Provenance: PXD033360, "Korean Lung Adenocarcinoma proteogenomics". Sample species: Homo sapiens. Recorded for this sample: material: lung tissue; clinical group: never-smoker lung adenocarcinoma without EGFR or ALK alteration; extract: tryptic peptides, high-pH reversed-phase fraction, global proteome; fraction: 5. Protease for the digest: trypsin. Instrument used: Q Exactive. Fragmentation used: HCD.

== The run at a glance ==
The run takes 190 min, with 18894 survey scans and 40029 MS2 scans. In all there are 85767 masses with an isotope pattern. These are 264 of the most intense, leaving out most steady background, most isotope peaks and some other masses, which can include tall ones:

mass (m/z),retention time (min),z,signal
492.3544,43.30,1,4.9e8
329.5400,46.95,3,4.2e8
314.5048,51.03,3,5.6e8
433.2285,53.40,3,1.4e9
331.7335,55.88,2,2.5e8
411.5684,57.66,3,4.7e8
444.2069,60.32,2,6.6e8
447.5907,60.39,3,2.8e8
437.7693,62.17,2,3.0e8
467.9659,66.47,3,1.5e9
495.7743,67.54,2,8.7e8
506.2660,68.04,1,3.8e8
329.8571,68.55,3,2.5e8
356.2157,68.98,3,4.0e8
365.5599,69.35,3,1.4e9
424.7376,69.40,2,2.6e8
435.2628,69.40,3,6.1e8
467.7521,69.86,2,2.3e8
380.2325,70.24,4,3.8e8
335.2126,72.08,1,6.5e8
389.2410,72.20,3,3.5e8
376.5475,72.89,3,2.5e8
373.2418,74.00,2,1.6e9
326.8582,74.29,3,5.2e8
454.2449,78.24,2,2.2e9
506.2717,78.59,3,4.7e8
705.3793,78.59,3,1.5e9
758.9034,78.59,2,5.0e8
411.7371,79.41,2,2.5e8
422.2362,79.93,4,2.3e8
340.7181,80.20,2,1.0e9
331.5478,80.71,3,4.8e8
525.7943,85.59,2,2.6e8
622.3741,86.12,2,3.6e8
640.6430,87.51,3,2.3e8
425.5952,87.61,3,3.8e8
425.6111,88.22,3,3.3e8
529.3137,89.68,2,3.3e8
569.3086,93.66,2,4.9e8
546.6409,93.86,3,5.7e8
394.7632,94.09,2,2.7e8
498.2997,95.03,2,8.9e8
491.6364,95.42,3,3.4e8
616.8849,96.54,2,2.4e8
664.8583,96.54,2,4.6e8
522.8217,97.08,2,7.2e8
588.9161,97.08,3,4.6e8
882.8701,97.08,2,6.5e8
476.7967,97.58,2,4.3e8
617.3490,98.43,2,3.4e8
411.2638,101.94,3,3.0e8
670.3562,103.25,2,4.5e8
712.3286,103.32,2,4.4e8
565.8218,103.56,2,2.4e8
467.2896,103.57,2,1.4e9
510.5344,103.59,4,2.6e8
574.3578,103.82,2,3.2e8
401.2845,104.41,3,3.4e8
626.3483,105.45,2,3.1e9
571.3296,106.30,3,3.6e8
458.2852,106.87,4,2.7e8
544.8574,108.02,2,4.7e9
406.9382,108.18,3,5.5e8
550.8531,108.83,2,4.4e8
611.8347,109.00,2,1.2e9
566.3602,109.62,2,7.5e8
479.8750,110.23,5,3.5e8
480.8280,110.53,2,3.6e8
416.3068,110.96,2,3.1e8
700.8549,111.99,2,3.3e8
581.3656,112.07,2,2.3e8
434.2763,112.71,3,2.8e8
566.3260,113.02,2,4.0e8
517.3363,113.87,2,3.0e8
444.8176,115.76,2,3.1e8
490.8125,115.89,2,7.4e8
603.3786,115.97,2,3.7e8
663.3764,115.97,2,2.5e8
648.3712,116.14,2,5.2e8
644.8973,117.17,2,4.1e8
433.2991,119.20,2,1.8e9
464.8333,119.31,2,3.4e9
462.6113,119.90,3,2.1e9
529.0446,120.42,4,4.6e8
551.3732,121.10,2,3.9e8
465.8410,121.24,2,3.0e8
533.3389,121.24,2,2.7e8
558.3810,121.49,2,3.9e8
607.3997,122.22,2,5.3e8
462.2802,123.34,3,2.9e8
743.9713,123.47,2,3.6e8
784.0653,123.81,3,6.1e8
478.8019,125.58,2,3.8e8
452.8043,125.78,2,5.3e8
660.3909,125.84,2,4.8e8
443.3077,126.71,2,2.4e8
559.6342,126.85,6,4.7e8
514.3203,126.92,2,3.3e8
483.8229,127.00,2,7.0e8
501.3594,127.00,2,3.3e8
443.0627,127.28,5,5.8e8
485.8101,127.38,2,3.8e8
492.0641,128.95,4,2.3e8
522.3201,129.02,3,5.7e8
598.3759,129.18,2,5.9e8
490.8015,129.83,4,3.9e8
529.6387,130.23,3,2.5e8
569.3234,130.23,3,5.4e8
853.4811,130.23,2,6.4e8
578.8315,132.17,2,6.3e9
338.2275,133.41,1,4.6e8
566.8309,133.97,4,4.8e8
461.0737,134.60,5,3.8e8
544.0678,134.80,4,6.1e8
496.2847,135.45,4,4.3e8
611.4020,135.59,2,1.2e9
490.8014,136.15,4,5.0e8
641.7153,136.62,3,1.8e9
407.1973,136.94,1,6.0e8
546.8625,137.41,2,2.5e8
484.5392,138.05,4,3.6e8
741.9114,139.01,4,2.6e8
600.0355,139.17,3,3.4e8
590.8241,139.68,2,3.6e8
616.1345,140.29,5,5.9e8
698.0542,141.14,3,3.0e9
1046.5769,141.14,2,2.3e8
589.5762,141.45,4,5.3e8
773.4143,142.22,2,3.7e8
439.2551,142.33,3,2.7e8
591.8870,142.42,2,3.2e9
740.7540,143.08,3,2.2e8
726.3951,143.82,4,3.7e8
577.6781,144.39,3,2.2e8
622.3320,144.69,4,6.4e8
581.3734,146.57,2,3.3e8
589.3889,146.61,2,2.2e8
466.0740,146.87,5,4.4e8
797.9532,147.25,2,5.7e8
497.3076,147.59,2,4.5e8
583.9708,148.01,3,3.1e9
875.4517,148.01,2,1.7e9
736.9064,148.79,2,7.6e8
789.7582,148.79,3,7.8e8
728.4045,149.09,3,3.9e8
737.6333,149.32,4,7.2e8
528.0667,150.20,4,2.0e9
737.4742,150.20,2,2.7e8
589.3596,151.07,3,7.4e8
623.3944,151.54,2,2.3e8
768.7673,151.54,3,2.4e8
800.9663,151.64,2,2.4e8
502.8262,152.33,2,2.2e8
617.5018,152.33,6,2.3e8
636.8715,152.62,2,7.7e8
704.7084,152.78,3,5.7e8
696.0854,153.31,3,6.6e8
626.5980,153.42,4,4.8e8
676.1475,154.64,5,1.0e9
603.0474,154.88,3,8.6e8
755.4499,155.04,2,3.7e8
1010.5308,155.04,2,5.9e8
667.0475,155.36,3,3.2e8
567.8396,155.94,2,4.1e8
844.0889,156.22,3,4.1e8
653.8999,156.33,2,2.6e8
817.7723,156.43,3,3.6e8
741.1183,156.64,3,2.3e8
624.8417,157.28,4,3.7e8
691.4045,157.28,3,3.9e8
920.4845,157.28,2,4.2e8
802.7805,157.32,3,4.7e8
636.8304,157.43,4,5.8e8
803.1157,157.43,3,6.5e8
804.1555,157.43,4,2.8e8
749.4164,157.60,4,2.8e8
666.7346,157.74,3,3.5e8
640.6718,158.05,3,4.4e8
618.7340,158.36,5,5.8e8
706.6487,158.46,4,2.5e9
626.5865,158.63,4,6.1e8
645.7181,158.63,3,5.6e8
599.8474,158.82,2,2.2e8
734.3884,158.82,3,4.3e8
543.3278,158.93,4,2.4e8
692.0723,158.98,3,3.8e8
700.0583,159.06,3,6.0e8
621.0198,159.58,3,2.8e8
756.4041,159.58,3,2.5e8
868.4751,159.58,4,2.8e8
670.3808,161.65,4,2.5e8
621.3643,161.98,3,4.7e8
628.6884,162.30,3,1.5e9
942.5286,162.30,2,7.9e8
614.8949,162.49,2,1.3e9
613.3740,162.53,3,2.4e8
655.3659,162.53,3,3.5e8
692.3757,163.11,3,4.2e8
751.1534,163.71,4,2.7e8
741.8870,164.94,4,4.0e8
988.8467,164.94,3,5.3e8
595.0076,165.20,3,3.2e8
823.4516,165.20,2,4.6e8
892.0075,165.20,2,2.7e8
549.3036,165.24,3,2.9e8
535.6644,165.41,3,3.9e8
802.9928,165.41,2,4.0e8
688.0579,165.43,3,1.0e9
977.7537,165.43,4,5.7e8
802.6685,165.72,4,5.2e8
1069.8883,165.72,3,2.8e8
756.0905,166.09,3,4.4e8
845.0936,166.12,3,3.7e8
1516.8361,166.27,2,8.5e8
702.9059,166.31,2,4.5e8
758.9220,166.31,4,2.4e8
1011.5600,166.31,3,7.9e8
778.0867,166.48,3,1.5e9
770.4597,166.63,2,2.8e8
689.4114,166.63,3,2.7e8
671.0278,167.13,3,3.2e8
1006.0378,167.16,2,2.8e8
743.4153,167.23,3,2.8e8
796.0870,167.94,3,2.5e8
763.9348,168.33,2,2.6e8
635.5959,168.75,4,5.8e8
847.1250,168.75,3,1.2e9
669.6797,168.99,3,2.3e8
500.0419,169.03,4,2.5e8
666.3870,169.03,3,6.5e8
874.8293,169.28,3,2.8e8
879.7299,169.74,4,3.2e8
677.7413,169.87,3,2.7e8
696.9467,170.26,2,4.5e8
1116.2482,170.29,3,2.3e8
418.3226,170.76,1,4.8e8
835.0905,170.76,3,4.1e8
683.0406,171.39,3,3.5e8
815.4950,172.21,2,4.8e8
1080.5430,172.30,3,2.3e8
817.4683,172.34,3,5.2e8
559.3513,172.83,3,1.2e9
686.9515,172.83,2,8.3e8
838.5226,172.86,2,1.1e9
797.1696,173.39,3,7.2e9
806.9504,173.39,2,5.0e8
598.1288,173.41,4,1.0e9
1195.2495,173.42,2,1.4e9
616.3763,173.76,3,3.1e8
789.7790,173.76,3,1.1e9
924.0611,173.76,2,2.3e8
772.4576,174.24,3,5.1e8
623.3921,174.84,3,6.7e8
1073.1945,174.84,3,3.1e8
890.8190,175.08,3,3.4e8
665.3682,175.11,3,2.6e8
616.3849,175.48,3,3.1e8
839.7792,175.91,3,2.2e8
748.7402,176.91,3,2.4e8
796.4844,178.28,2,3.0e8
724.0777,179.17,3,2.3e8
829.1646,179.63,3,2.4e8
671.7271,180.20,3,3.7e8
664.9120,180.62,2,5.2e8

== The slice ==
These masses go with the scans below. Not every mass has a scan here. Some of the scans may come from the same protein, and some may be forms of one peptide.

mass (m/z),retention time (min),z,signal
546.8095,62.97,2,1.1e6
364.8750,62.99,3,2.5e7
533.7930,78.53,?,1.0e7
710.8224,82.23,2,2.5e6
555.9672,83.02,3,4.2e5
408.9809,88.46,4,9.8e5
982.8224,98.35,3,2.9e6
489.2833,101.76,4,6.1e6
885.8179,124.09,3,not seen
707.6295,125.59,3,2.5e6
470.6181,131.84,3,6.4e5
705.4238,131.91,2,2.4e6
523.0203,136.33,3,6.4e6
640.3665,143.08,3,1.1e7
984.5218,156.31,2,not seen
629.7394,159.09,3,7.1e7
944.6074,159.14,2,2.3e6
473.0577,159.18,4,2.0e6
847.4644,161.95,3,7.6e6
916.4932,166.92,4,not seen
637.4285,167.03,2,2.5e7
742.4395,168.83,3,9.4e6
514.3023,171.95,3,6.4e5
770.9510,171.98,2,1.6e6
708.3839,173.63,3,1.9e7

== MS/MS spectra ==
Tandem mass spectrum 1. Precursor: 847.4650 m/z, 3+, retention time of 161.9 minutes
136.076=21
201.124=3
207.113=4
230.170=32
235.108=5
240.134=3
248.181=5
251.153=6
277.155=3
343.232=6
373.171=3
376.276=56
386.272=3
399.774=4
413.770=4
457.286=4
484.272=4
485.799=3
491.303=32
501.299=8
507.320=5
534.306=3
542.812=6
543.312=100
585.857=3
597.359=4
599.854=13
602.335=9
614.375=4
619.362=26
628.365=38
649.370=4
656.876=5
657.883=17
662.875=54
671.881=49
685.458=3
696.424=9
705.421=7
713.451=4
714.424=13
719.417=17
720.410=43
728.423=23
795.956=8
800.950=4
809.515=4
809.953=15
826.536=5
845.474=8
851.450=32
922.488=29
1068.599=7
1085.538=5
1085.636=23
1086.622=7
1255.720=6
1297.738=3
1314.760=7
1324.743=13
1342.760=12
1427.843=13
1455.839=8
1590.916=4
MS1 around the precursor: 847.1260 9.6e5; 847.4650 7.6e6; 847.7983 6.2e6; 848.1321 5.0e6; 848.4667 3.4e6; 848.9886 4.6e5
Suggested sequence: (tmt)-RDLVLSGDLGSLYAMTQDK(tmt) (prob. 0.99)
Protein: Plexin-B2 (PLXNB2, O15031)
Fragment annotation:
mz,ion
136.076,immonium Y
201.124,int LS
207.113,int YA-CO
230.170,tag ion
235.108,int YA
251.153,b2(2+)
277.155,int LY
373.171,int LSGD
376.276,y1
386.272,b1
413.770,b5(2+)
457.286,b6(2+)
484.272,b2-NH3
485.799,b7(2+)
491.303,y2
501.299,b2
534.306,b8-H2O(2+)
543.312,b8(2+)
597.359,b3-NH3
599.854,b9(2+)
602.335,y3-NH3
619.362,y3
628.365,b10(2+)
662.875,b11-H2O(2+)
671.881,b11(2+)
685.458,a4
696.424,b4-NH3
713.451,b4
719.417,b12-H2O(2+)
720.410,y4
728.423,b12(2+)
800.950,b13-H2O(2+)
809.515,b5-NH3
809.953,b13(2+)
826.536,b5
845.474,b14(2+)
851.450,y5
922.488,y6
1068.599,b8-NH3
1255.720,b10
1314.760,a11
1324.743,b11-H2O
1342.760,b11
1427.843,a12
1455.839,b12

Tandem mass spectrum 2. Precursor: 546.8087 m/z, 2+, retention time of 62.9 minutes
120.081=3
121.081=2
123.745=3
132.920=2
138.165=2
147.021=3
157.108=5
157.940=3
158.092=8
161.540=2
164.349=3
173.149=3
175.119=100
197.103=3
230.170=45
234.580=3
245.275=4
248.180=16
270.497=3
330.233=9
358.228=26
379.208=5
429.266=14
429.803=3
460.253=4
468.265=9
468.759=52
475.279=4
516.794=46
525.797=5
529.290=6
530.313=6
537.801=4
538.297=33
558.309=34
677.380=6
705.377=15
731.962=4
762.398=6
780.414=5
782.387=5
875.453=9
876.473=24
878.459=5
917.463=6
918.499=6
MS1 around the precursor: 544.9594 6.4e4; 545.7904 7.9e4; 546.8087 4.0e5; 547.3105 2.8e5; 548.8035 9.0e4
Suggested sequence: (tmt)-QAEFGRR (prob. 0.95)
Protein: S-adenosylhomocysteine hydrolase-like protein 1 (AHCYL1, O43865) (or a close relative)
Fragment annotation:
mz,ion
120.081,immonium F
157.108,y1-H2O
158.092,y1-NH3
175.119,y1
230.170,tag ion
330.233,a1
358.228,b1
429.266,b2
530.313,a3
537.801,parent-H2O(2+)
538.297,parent-NH3(2+)
558.309,b3
677.380,a4
705.377,b4
762.398,b5
918.499,b6

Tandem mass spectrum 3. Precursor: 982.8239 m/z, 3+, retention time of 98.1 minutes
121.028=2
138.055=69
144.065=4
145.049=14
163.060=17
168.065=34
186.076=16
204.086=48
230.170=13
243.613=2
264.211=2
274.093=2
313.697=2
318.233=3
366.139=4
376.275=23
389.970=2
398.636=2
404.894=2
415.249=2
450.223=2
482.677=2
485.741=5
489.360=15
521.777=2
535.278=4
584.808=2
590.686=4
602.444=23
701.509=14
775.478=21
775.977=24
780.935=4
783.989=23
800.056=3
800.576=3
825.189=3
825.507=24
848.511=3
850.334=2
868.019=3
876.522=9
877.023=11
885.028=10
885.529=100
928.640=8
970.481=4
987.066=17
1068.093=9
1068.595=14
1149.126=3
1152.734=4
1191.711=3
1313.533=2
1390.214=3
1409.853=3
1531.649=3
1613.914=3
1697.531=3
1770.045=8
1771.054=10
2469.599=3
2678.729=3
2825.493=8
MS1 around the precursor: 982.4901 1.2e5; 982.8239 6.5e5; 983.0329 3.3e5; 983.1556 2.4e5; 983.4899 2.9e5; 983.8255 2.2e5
Suggested sequence: (tmt)-AN(HexNAc2Hex6)HSGAVVLLK(tmt) at M+1 (prob. 0.90)
Protein: Integrin alpha-6 (ITGA6, P23229)
Fragment annotation:
mz,ion
138.055,ox HexNAc fragment
144.065,ox HexNAc fragment
168.065,ox HexNAc-2H2O
186.076,ox HexNAc-H2O
204.086,ox HexNAc
230.170,tag ion
366.139,ox HexHexNAc
376.275,y1
415.249,b2
489.360,y2
535.278,b3-NH3
590.686,Y1(3+)
602.444,y3
701.509,y4
783.989,Y0(2+)
800.576,y5
885.529,Y1(2+)
928.640,y7
987.066,Y2(2+)
1068.093,Y3(2+)
1068.595,Y3(2+) M+1
1149.126,Y4(2+)
1152.734,y9
1191.711,b10
1770.045,Y1
1771.054,Y1 M+1

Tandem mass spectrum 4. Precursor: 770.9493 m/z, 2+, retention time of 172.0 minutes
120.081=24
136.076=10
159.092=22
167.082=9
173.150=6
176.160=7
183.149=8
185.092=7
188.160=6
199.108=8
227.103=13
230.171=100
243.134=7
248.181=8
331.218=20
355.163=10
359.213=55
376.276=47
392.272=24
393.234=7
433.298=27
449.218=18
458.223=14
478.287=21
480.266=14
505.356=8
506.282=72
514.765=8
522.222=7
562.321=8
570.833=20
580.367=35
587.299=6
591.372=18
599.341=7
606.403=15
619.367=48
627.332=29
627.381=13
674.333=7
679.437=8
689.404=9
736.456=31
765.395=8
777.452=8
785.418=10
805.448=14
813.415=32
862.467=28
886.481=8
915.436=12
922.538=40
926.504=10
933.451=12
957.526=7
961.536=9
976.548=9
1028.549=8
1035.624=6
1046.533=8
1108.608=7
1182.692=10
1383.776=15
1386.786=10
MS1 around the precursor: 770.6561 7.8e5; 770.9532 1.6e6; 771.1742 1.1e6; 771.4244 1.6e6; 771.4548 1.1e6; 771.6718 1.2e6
Suggested sequence: (tmt)-EFIWGVFGK(tmt) (prob. 0.99)
Protein: Protein kinase C eta type (PRKCH, P24723)
Fragment annotation:
mz,ion
120.081,immonium F
159.092,immonium W
230.171,tag ion
331.218,a1
359.213,b1
376.276,y1
433.298,y2
478.287,a2
506.282,b2
580.367,y3
591.372,a3
619.367,b3
679.437,y4
736.456,y5
777.452,a4
805.448,b4
862.467,b5
922.538,y6
961.536,b6
1035.624,y7
1108.608,b7
1182.692,y8

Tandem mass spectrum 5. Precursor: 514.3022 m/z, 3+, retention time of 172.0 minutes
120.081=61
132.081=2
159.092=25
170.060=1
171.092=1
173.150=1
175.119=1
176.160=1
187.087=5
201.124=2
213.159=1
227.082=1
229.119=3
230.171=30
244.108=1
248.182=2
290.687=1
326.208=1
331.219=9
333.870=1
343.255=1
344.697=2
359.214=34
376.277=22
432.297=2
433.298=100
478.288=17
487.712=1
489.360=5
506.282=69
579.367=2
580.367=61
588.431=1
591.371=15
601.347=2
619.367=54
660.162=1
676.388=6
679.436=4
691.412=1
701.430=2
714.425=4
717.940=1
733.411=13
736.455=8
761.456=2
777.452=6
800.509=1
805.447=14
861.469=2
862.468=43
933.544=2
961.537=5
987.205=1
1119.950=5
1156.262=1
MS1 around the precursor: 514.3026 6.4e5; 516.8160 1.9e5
The same neutral mass as scan 4, in a different charge state and at about the same time. The peaks in common include that scan's b4, b5, b6, y1, y2, y3, y4 and y5.
Suggested sequence: (tmt)-EFIWGVFGK(tmt) (prob. 0.99)
Protein: Protein kinase C eta type (PRKCH, P24723)
Fragment annotation:
mz,ion
120.081,immonium F
159.092,immonium W
230.171,tag ion
244.108,int WG
290.687,y3(2+)
331.219,a1
359.214,b1
376.277,y1
433.298,y2
478.288,a2
506.282,b2
580.367,y3
591.371,a3
619.367,b3
679.436,y4
736.455,y5
777.452,a4
805.447,b4
862.468,b5
933.544,a6
961.537,b6

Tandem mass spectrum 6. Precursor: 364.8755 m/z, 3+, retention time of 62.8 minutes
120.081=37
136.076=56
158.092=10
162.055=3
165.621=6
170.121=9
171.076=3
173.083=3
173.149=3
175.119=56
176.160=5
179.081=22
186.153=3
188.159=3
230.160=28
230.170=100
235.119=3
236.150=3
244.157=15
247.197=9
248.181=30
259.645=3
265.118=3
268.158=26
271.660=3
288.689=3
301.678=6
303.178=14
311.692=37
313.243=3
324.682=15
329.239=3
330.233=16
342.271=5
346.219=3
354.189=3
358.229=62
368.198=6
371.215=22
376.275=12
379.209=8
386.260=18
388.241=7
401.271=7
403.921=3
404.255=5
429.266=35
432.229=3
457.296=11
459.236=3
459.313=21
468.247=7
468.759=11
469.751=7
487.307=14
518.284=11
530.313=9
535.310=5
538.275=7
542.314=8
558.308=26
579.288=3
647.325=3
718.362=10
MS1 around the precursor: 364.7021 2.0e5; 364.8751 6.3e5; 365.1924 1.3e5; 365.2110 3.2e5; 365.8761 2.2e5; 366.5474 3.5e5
Same neutral mass as scan 2, at another charge and at about the same time. The peaks in common include scan 2's b1, b2, b3 and y1.
Suggested sequence: (tmt)-QAEFGRR (prob. 0.98)
Protein: S-adenosylhomocysteine hydrolase-like protein 1 (AHCYL1, O43865) (or a close relative)
Fragment annotation:
mz,ion
120.081,immonium F
158.092,y1-NH3
175.119,y1
230.170,tag ion
259.645,y4-NH3(2+)
268.158,y4(2+)
330.233,a1
358.229,b1
368.198,y6(2+)
371.215,y3-NH3
388.241,y3
401.271,a2
429.266,b2
518.284,y4-NH3
530.313,a3
535.310,y4
558.308,b3
647.325,y5-NH3
718.362,y6-NH3

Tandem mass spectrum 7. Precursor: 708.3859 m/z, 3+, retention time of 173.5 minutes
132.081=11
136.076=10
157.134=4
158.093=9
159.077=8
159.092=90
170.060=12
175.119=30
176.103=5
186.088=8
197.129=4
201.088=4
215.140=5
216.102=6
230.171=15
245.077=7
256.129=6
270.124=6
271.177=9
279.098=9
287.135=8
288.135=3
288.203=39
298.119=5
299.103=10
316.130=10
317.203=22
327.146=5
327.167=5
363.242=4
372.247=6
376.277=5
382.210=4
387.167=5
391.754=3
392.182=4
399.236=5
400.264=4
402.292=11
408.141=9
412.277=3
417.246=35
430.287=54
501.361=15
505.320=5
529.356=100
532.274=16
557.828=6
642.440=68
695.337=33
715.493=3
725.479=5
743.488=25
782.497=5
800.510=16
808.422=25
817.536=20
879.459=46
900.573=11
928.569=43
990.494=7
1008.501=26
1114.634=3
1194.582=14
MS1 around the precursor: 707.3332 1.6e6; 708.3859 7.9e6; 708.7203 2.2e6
Suggested sequence: not identified
Some peaks fit a peptide that may have been co-isolated: (tmt)-SLVLTGQWEALYDEIR, 3+, precursor 708.05. Ions: y1 175.119, y2 288.203, y3 417.246, b2 430.287, b3 529.356, y4 532.274, b4 642.440, y5 695.337, b5 743.488, b6 800.510, y6 808.422, y7 879.459, b7 928.569, y8 1008.501, y9 1194.582

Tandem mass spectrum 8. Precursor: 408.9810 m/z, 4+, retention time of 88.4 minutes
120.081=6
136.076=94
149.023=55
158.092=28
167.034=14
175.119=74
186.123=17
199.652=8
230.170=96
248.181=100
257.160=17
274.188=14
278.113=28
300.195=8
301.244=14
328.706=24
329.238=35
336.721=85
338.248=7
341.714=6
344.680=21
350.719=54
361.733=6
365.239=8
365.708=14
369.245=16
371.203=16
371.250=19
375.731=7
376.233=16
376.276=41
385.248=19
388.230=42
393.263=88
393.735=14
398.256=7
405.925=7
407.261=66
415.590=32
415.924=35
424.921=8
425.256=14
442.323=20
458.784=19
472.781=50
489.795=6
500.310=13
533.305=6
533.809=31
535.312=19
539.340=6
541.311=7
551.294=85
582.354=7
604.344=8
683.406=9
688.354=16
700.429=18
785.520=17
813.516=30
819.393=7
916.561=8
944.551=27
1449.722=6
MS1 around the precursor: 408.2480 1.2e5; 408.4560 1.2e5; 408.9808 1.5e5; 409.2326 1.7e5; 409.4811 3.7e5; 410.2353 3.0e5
Suggested sequence: (tmt)-RVNTLMHYNVR at M+1 (prob. 0.99)
Protein: Plexin-B2 (PLXNB2, O15031)
Fragment annotation:
mz,ion
136.076,immonium Y
158.092,y1-NH3
175.119,y1
230.170,tag ion
257.160,y2-NH3
274.188,y2
278.113,int YN
300.195,b3(2+)
341.714,b4-H2O(2+)
344.680,y5(2+)
350.719,b4(2+)
371.203,y3-NH3
388.230,y3
398.256,b5-H2O(2+)
407.261,b5(2+)
472.781,b6(2+)
541.311,b7(2+)
551.294,y4
582.354,b3-NH3
683.406,b4-NH3
688.354,y5
700.429,b4
785.520,a5
813.516,b5
819.393,y6
916.561,a6
944.551,b6

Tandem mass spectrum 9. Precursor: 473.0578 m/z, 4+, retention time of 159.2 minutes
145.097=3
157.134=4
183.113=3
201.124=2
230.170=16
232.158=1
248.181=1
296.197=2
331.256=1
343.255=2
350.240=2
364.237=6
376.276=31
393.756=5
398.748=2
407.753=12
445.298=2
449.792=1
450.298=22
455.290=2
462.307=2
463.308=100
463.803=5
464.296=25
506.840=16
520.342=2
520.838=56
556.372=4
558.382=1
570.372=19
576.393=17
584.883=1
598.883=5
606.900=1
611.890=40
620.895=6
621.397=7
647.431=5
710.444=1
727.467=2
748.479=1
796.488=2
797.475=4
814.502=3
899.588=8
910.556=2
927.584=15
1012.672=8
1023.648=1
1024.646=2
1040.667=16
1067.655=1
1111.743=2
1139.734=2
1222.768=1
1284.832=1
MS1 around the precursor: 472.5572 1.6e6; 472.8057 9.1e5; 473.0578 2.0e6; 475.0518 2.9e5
Suggested sequence: (tmt)-IRVESLLVTAISK(tmt) at M+2 (prob. 0.99)
Protein: ATP-dependent RNA helicase DHX15 (DHX15, O43143)
Fragment annotation:
mz,ion
183.113,int SL-H2O
201.124,int SL
230.170,tag ion
232.158,y2(2+)
343.255,b1
364.237,b4(2+)
376.276,y1
398.748,b5-H2O(2+)
407.753,b5(2+)
445.298,y2-H2O
455.290,b6-H2O(2+)
463.308,y2
464.296,b6(2+)
520.838,b7(2+)
558.382,y3-H2O
570.372,b8(2+)
576.393,y3
611.890,b9-H2O(2+)
620.895,b9(2+)
621.397,b9(2+) M+1
647.431,y4
710.444,b4-NH3
727.467,b4
748.479,y5
796.488,b5-H2O
797.475,b5-NH3
814.502,b5
899.588,a6
910.556,b6-NH3
927.584,b6
1012.672,a7
1023.648,b7-NH3
1024.646,b7-NH3 M+1
1040.667,b7
1111.743,a8
1139.734,b8
1222.768,b9-H2O

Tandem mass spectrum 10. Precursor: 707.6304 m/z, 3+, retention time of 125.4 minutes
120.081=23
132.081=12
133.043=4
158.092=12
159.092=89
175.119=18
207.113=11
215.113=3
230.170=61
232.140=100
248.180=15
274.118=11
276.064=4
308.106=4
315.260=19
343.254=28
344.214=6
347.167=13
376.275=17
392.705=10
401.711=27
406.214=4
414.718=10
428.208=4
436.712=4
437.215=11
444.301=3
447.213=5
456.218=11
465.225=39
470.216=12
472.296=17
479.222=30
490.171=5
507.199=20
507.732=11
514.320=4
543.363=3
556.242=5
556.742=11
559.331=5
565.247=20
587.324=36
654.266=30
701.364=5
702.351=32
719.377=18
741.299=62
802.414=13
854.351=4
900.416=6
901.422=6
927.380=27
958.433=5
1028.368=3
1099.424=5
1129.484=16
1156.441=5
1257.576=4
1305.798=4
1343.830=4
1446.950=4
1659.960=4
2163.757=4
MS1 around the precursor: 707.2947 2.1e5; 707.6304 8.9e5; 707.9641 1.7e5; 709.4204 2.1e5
Suggested sequence: (tmt)-IEDDM(ox)DGGDWSFC(cam)DGR at M+1 (prob. 0.90)
Protein: Integrin alpha-6 (ITGA6, P23229)
Fragment annotation:
mz,ion
120.081,immonium F
133.043,immonium C(cam)
158.092,y1-NH3
159.092,immonium W
175.119,y1
215.113,y2-NH3
230.170,tag ion
232.140,y2
274.118,int WS
276.064,int C(cam)D
308.106,int FC(cam)
315.260,a1
343.254,b1
347.167,y3
444.301,a2
472.296,b2
490.171,y4-NH3
507.199,y4
559.331,a3
587.324,b3
654.266,y5
702.351,b4
741.299,y6
900.416,b6-CH4SO
901.422,b6-CH4SO M+1
927.380,y7
1099.424,y9
1129.484,b9-CH4SO
1156.441,y10

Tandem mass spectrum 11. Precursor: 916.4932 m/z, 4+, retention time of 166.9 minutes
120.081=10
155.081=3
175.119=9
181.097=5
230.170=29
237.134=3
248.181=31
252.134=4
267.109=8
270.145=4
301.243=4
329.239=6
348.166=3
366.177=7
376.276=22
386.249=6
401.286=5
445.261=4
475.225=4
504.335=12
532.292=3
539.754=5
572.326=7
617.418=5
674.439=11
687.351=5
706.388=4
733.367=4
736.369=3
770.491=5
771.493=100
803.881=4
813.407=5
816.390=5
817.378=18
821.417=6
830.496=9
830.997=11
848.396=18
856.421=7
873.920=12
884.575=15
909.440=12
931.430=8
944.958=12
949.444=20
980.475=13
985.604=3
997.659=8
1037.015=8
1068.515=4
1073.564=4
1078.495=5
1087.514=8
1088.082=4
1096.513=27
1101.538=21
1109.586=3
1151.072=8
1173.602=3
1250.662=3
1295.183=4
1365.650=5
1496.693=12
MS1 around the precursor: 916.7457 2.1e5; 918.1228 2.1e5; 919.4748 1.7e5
Suggested sequence: (tmt)-SQSSNDTFPTAMHIAAAIEVHEVLLPGLQK(tmt) (prob. 0.99)
Protein: Fumarate hydratase, mitochondrial (FH, P07954)
Fragment annotation:
mz,ion
120.081,immonium F
155.081,int PG
230.170,tag ion
237.134,int VH
252.134,int PTA-H2O
267.109,int HE
270.145,int PTA
348.166,int EVH-H2O
366.177,int EVH
376.276,y1
386.249,y5(2+)
445.261,b2
504.335,y2
532.292,b3
617.418,y3
674.439,y4
733.367,b5
771.493,y5
813.407,b21(3+)
817.378,b13(2+)
848.396,b6
856.421,b22(3+)
873.920,b14(2+)
884.575,y6
909.440,b15(2+)
931.430,b7-H2O
944.958,b16(2+)
949.444,b7
980.475,b17(2+)
997.659,y7
1037.015,b18(2+)
1068.515,a8
1078.495,b8-H2O
1096.513,b8
1101.538,b19(2+)
1151.072,b20(2+)
1365.650,b11
1496.693,b12

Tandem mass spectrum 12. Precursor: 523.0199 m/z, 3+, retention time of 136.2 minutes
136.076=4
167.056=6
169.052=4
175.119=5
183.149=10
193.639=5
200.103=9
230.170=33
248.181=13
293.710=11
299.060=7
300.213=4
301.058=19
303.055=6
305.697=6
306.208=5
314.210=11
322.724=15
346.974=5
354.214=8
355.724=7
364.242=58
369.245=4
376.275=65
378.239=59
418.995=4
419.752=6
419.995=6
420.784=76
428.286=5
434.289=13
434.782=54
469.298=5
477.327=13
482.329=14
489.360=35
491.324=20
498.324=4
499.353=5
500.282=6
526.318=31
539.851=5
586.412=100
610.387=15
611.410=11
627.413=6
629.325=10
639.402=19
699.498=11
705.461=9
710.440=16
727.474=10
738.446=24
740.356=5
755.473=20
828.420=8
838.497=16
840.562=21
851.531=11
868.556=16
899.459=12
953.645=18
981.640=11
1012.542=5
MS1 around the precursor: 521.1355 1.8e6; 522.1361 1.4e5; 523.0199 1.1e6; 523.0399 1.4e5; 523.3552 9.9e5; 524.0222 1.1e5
Suggested sequence: (tmt)-RLQQLLPLK(tmt) (prob. 0.99)
Protein: Vitamin K-dependent gamma-carboxylase (GGCX, P38435)
Fragment annotation:
mz,ion
193.639,b1(2+)
230.170,tag ion
293.710,y3(2+)
305.697,b3-NH3(2+)
314.210,b3(2+)
376.275,y1
378.239,b4(2+)
434.782,b5(2+)
482.329,b2-NH3
489.360,y2
491.324,b6(2+)
499.353,b2
539.851,b7(2+)
586.412,y3
610.387,b3-NH3
627.413,b3
699.498,y4
727.474,a4
738.446,b4-NH3
755.473,b4
840.562,a5
851.531,b5-NH3
868.556,b5
953.645,a6
981.640,b6

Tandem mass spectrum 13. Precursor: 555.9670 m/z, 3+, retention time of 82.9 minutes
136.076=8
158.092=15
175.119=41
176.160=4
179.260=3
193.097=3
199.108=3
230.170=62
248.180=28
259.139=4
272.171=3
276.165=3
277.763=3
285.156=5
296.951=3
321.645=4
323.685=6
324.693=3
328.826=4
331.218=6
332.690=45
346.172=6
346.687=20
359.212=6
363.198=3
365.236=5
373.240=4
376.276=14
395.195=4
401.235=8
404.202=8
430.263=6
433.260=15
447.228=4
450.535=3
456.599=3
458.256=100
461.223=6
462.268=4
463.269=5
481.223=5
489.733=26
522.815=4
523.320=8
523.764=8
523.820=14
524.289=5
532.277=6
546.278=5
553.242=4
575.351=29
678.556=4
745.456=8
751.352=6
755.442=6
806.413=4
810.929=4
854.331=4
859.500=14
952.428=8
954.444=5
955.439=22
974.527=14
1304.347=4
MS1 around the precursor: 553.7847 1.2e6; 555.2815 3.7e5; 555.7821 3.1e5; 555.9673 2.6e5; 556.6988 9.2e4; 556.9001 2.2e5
Suggested sequence: (tmt)-GNGPHDNGIIVSTR (prob. 0.99)
Protein: Plexin-B2 (PLXNB2, O15031)
Fragment annotation:
mz,ion
158.092,y1-NH3
175.119,y1
230.170,tag ion
259.139,y2-NH3
276.165,y2
285.156,int NGI
346.172,y3-NH3
346.687,b5(2+)
363.198,y3
373.240,a2
395.195,b6-H2O(2+)
401.235,b2
404.202,b6(2+)
430.263,a3
458.256,b3
461.223,b7(2+)
462.268,y4
481.223,b8-NH3(2+)
489.733,b8(2+)
546.278,b9(2+)
575.351,y5
745.456,y7
859.500,y8
974.527,y9

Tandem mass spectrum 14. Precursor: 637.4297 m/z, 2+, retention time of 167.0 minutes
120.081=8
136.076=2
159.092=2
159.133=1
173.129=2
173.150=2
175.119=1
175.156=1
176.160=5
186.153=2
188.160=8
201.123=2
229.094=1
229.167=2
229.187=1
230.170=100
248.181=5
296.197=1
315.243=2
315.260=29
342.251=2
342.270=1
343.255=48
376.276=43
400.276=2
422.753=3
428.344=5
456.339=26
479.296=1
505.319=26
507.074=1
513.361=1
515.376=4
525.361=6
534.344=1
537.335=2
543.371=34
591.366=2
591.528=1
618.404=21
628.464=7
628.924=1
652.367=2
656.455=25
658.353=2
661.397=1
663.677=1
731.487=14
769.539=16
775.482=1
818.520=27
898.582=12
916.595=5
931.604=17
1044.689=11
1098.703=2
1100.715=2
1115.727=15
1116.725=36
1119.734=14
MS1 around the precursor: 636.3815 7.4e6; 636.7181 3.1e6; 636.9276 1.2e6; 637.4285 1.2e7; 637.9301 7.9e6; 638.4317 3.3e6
Suggested sequence: (tmt)-LISLIEK(tmt) (prob. 0.60); alternatively (tmt)-LLSLLEK(tmt) (prob. 0.35)
Mass alone cannot separate the I and L versions.
Protein: SWI/SNF-related matrix-associated actin-dependent regulator of chromatin subfamily A member 1 (SMARCA1, P28370) (or a close relative)
Fragment annotation (first sequence):
mz,ion
173.129,int IS-CO
201.123,int IS
230.170,tag ion
315.260,a1
343.255,b1
376.276,y1
428.344,a2
456.339,b2
505.319,y2
515.376,a3
525.361,b3-H2O
543.371,b3
618.404,y3
628.464,a4
656.455,b4
731.487,y4
769.539,b5
818.520,y5
898.582,b6
931.604,y6

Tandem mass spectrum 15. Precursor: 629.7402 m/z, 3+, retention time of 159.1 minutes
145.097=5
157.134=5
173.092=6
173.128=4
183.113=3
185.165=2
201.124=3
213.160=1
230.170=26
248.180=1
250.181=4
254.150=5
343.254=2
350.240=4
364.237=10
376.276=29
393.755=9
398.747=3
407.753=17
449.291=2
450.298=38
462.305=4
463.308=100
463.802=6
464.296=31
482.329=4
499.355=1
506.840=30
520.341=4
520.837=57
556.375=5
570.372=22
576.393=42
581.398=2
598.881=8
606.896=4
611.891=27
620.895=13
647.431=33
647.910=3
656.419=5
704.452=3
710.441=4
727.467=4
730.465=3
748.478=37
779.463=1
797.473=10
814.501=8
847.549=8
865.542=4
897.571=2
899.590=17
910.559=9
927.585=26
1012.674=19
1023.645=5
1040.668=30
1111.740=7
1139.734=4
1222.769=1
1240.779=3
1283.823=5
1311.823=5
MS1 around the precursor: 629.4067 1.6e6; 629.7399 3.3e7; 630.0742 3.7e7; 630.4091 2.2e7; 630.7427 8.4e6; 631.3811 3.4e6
Suggested sequence: (tmt)-IRVESLLVTAISK(tmt) (prob. 0.99)
Protein: ATP-dependent RNA helicase DHX15 (DHX15, O43143)
Fragment annotation:
mz,ion
145.097,int TA-CO
173.092,int TA
173.128,int SL-CO
183.113,int SL-H2O
185.165,int LV-CO
201.124,int SL
213.160,int LV
230.170,tag ion
250.181,b2(2+)
343.254,b1
364.237,b4(2+)
376.276,y1
398.747,b5-H2O(2+)
407.753,b5(2+)
463.308,y2
464.296,b6(2+)
482.329,b2-NH3
499.355,b2
520.837,b7(2+)
570.372,b8(2+)
576.393,y3
581.398,b3-NH3
611.891,b9-H2O(2+)
620.895,b9(2+)
647.431,y4
656.419,b10(2+)
710.441,b4-NH3
727.467,b4
730.465,y5-H2O
748.478,y5
797.473,b5-NH3
814.501,b5
847.549,y6
899.590,a6
910.559,b6-NH3
927.585,b6
1012.674,a7
1023.645,b7-NH3
1040.668,b7
1111.740,a8
1139.734,b8
1222.769,b9-H2O
1240.779,b9
1283.823,a10
1311.823,b10

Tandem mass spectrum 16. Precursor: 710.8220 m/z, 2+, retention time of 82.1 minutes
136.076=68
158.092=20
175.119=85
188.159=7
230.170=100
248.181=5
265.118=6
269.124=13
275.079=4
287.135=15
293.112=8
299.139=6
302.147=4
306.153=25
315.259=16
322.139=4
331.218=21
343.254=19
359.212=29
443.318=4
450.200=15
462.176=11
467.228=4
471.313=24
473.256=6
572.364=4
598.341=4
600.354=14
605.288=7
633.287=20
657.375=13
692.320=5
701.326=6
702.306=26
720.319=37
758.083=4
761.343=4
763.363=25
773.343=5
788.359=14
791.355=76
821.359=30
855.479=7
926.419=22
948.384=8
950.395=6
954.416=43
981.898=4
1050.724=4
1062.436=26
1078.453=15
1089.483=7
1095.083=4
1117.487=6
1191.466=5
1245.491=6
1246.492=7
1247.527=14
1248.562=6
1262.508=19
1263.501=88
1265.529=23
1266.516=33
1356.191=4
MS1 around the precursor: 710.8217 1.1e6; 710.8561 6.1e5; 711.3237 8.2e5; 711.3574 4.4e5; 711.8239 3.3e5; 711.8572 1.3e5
Suggested sequence: (tmt)-ENC(cam)SAYYER (prob. 0.99)
Protein: Catechol O-methyltransferase domain-containing protein 1 (COMTD1, Q86VU5)
Fragment annotation:
mz,ion
136.076,immonium Y
158.092,y1-NH3
175.119,y1
230.170,tag ion
265.118,int YE-CO
275.079,int NC(cam)
287.135,y2-NH3
293.112,int YE
322.139,int SAY
331.218,a1
359.212,b1
450.200,y3-NH3
467.228,y3
473.256,b2
605.288,a3
633.287,b3
692.320,a4
701.326,y5
702.306,parent-NH3(2+)
720.319,b4
763.363,a5
773.343,b5-H2O
788.359,y6
791.355,b5
926.419,a6
948.384,y7
954.416,b6
1062.436,y8
1089.483,a7
1117.487,b7
Probable second peptide in the scan: (tmt)-LQEGPTSC(cam)SGR, 2+, precursor 710.86. Ions: b2 471.313, b3 600.354, b4 657.375, y8 821.359, b6 855.479, y9 950.395, y10 1078.453

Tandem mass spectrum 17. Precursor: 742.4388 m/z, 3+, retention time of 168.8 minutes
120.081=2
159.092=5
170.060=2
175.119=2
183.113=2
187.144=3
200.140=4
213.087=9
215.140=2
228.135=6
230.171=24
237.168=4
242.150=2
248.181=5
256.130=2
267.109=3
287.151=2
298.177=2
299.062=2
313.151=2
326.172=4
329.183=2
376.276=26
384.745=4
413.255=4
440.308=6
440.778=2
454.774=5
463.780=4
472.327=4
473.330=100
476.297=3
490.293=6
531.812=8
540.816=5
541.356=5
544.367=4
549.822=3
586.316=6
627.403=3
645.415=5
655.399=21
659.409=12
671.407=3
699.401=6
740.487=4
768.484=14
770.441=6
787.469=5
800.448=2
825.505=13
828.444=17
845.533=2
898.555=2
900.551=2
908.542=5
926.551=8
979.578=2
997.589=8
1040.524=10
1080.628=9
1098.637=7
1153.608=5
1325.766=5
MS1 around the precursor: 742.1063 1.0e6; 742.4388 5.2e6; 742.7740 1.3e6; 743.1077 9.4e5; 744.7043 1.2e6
Suggested sequence: (tmt)-PLTNLGTATLNIQWPK(tmt) (prob. 0.99)
Protein: Integrin alpha-6 (ITGA6, P23229)
Fragment annotation:
mz,ion
159.092,immonium W
187.144,int LT-CO
200.140,int NL-CO
215.140,int LT
228.135,int NL
230.171,tag ion
237.168,y2(2+)
242.150,int IQ
329.183,int LTN
376.276,y1
440.308,b2
473.330,y2
541.356,b3
627.403,a4
655.399,b4
659.409,y3
740.487,a5
768.484,b5
770.441,y4-NH3
787.469,y4
825.505,b6
898.555,a7
900.551,y5
908.542,b7-H2O
926.551,b7
979.578,b8-H2O
997.589,b8
1080.628,b9-H2O
1098.637,b9
1325.766,b11

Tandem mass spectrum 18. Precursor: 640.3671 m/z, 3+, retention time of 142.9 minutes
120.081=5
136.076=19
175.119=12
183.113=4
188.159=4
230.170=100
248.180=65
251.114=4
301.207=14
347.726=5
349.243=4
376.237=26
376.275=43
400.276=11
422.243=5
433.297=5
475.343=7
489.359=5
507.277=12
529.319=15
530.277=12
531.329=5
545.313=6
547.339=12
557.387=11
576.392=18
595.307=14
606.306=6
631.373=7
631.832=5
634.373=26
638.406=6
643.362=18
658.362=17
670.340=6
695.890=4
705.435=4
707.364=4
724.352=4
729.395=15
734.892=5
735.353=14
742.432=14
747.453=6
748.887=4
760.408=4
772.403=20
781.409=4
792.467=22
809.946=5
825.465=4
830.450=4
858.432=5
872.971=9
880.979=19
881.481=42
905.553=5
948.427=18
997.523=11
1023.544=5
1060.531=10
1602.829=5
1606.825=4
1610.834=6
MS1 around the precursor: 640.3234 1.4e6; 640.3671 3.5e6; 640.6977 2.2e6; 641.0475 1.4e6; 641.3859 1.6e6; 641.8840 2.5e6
Suggested sequence: (tmt)-AVEEAERLSESLK(tmt) (prob. 0.99)
Protein: Ubiquitin carboxyl-terminal hydrolase 8 (USP8, P40818)
Fragment annotation:
mz,ion
230.170,tag ion
301.207,b1
376.275,y1
400.276,b2
489.359,y2
507.277,y11(3+)
529.319,b3
531.329,y7(2+)
576.392,y3
631.373,y9(2+)
658.362,b4
695.890,y10(2+)
705.435,y4
707.364,b11-NH3(2+)
729.395,b5
760.408,y11(2+)
792.467,y5
809.946,y12(2+)
830.450,a6
858.432,b6
905.553,y6
997.523,b7-NH3

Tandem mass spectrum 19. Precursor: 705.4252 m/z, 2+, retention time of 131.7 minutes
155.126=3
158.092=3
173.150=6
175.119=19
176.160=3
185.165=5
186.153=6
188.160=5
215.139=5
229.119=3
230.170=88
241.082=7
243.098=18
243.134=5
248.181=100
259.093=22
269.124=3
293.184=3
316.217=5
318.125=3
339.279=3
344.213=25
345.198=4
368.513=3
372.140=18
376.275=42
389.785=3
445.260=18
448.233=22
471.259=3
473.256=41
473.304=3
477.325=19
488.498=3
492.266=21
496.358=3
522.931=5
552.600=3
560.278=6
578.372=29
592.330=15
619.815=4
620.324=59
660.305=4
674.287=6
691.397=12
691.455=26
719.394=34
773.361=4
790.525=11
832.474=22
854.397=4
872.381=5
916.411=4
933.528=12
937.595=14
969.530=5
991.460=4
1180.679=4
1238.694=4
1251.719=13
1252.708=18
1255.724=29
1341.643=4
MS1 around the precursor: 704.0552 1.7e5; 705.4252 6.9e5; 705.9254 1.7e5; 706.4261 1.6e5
Suggested sequence: (tmt)-NEFVLTTK(tmt) (prob. 0.99)
Protein: ATP-dependent RNA helicase DHX15 (DHX15, O43143)
Fragment annotation:
mz,ion
215.139,int LT
230.170,tag ion
316.217,a1
344.213,b1
376.275,y1
445.260,a2
473.256,b2
477.325,y2
578.372,y3
592.330,a3
620.324,b3
691.397,a4
691.455,y4
719.394,b4
790.525,y5
832.474,b5
933.528,b6
937.595,y6

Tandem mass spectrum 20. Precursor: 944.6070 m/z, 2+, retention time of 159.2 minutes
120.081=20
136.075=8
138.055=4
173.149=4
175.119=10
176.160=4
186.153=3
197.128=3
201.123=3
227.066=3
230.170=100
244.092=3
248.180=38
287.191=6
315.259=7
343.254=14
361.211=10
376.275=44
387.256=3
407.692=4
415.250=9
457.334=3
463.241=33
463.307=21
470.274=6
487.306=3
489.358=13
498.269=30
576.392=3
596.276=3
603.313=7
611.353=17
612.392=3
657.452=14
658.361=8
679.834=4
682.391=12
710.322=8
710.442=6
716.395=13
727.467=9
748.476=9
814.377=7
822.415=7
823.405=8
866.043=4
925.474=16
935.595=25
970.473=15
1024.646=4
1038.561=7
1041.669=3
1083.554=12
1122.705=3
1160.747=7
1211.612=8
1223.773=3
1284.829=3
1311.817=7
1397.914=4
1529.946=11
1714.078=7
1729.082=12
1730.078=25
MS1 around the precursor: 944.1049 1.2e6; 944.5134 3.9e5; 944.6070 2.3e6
Suggested sequence: (tmt)-IRVESLLVTAISK(tmt) at M+1 (prob. 0.99)
Protein: ATP-dependent RNA helicase DHX15 (DHX15, O43143)
Fragment annotation:
mz,ion
230.170,tag ion
315.259,a1
343.254,b1
376.275,y1
463.307,y2
576.392,y3
710.442,b4-NH3
727.467,b4
748.476,y5
935.595,parent-NH3(2+)
1122.705,b8-NH3
1160.747,y9
1311.817,b10

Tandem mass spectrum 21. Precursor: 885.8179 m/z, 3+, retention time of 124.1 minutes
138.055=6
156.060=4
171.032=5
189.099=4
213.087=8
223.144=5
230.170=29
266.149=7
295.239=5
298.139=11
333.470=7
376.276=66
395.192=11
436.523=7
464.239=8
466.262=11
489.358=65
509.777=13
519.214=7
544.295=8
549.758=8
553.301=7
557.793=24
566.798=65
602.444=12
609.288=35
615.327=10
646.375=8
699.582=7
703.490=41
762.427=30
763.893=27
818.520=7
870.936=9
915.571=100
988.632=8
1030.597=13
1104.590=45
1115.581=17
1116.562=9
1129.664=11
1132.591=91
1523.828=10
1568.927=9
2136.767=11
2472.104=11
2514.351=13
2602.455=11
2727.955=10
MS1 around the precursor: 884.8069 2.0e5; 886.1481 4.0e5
Suggested sequence: (tmt)-RVNSASSSNPPAEVDPDTILK(tmt) (prob. 0.99)
Protein: Polymerase delta-interacting protein 3 (POLDIP3, Q9BY77)
Fragment annotation:
mz,ion
213.087,int DP
230.170,tag ion
266.149,int PPA
298.139,int PAE
376.276,y1
395.192,int PPAE
466.262,b7(2+)
489.358,y2
509.777,b8(2+)
557.793,b9-H2O(2+)
566.798,b9(2+)
602.444,y3
609.288,int PPAEVD
615.327,b10(2+)
703.490,y4
762.427,y12(2+)
763.893,b13(2+)
818.520,y5
870.936,b15(2+)
915.571,y6
1030.597,y7
1104.590,a9
1129.664,y8
1132.591,b9

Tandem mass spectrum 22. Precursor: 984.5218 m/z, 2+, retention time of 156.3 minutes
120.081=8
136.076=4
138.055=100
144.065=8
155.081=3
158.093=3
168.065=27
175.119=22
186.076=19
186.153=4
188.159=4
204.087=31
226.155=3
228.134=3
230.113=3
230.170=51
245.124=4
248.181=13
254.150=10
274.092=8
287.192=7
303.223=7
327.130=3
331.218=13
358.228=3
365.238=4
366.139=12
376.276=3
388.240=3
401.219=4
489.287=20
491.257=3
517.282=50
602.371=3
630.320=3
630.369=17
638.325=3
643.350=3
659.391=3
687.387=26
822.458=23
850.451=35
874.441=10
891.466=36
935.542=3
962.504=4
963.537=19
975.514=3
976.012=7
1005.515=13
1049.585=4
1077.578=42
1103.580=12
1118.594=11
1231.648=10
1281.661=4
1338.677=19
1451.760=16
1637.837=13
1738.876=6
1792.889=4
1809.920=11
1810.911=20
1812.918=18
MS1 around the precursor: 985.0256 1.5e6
Suggested sequence: (tmt)-TGELGYLNPGVFTQSR (prob. 0.99)
Protein: Vitamin K-dependent gamma-carboxylase (GGCX, P38435)
Fragment annotation:
mz,ion
120.081,immonium F
136.076,immonium Y
155.081,int PG
158.093,y1-NH3
175.119,y1
228.134,int LN
230.113,int TQ
230.170,tag ion
245.124,y2-NH3
254.150,int PGV
303.223,a1
331.218,b1
388.240,b2
401.219,int PGVF
489.287,a3
491.257,y4
517.282,b3
602.371,a4
630.320,int PGVFTQ
630.369,b4
638.325,y5
659.391,a5
687.387,b5
822.458,a6
850.451,b6
874.441,y8-NH3
891.466,y8
935.542,a7
963.537,b7
975.514,parent-H2O(2+)
976.012,parent-NH3(2+)
1005.515,y9
1049.585,a8
1077.578,b8
1118.594,y10
1231.648,b10
1281.661,y11
1338.677,y12
1451.760,y13
1637.837,y15

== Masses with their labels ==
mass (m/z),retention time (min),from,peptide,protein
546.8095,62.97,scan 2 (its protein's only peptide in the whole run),(tmt)-QAEFGRR,AHCYL1 (or a close relative) (rests on one peptide)
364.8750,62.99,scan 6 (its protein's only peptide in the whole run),(tmt)-QAEFGRR,AHCYL1 (or a close relative) (rests on one peptide)
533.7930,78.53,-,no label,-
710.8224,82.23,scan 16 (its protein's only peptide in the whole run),(tmt)-ENC(cam)SAYYER,COMTD1 (rests on one peptide)
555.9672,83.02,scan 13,(tmt)-GNGPHDNGIIVSTR,PLXNB2
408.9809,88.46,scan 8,(tmt)-RVNTLMHYNVR at M+1,PLXNB2
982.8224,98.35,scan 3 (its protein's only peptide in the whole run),(tmt)-AN(HexNAc2Hex6)HSGAVVLLK(tmt) at M+1,ITGA6 (rests on one peptide)
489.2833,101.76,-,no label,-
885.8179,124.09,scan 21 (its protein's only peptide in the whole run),(tmt)-RVNSASSSNPPAEVDPDTILK(tmt),POLDIP3 (rests on one peptide)
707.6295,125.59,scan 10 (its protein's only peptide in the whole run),(tmt)-IEDDM(ox)DGGDWSFC(cam)DGR at M+1,ITGA6 (rests on one peptide)
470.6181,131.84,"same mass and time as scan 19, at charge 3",(tmt)-NEFVLTTK(tmt),DHX15
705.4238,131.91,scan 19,(tmt)-NEFVLTTK(tmt),DHX15
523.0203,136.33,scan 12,(tmt)-RLQQLLPLK(tmt),GGCX
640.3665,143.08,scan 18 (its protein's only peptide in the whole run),(tmt)-AVEEAERLSESLK(tmt),USP8 (rests on one peptide)
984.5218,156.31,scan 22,(tmt)-TGELGYLNPGVFTQSR,GGCX
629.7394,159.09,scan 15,(tmt)-IRVESLLVTAISK(tmt),DHX15
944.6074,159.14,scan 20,(tmt)-IRVESLLVTAISK(tmt) at M+1,DHX15
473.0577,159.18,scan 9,(tmt)-IRVESLLVTAISK(tmt) at M+2,DHX15
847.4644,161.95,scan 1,(tmt)-RDLVLSGDLGSLYAMTQDK(tmt),PLXNB2
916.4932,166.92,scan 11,(tmt)-SQSSNDTFPTAMHIAAAIEVHEVLLPGLQK(tmt),FH
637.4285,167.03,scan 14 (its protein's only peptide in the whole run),(tmt)-LISLIEK(tmt) (I or L uncertain),SMARCA1 (or a close relative) (rests on one peptide)
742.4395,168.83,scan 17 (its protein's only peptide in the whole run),(tmt)-PLTNLGTATLNIQWPK(tmt),ITGA6 (rests on one peptide)
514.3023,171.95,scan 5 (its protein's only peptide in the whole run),(tmt)-EFIWGVFGK(tmt),PRKCH (rests on one peptide)
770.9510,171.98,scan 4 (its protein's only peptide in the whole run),(tmt)-EFIWGVFGK(tmt),PRKCH (rests on one peptide)
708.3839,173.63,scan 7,no label,-

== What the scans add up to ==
- Scans 1, 8 and 13: 3 peptides of Plexin-B2 (PLXNB2, O15031). These scans cover residues 173-186, 442-460 and 1541-1551 of its 1838 residues.
- Scans 3, 10 and 17: 3 peptides of Integrin alpha-6 (ITGA6, P23229). These scans cover residues 163-178, 322-332 and 881-896 of its 1130 residues.
- Scans 9, 15, 19 and 20: 2 peptides of ATP-dependent RNA helicase DHX15 (DHX15, O43143). These scans cover residues 451-463 and 737-744 of its 795 residues.
- Scans 12 and 22: 2 peptides of Vitamin K-dependent gamma-carboxylase (GGCX, P38435). These scans cover residues 326-334 and 420-435 of its 758 residues.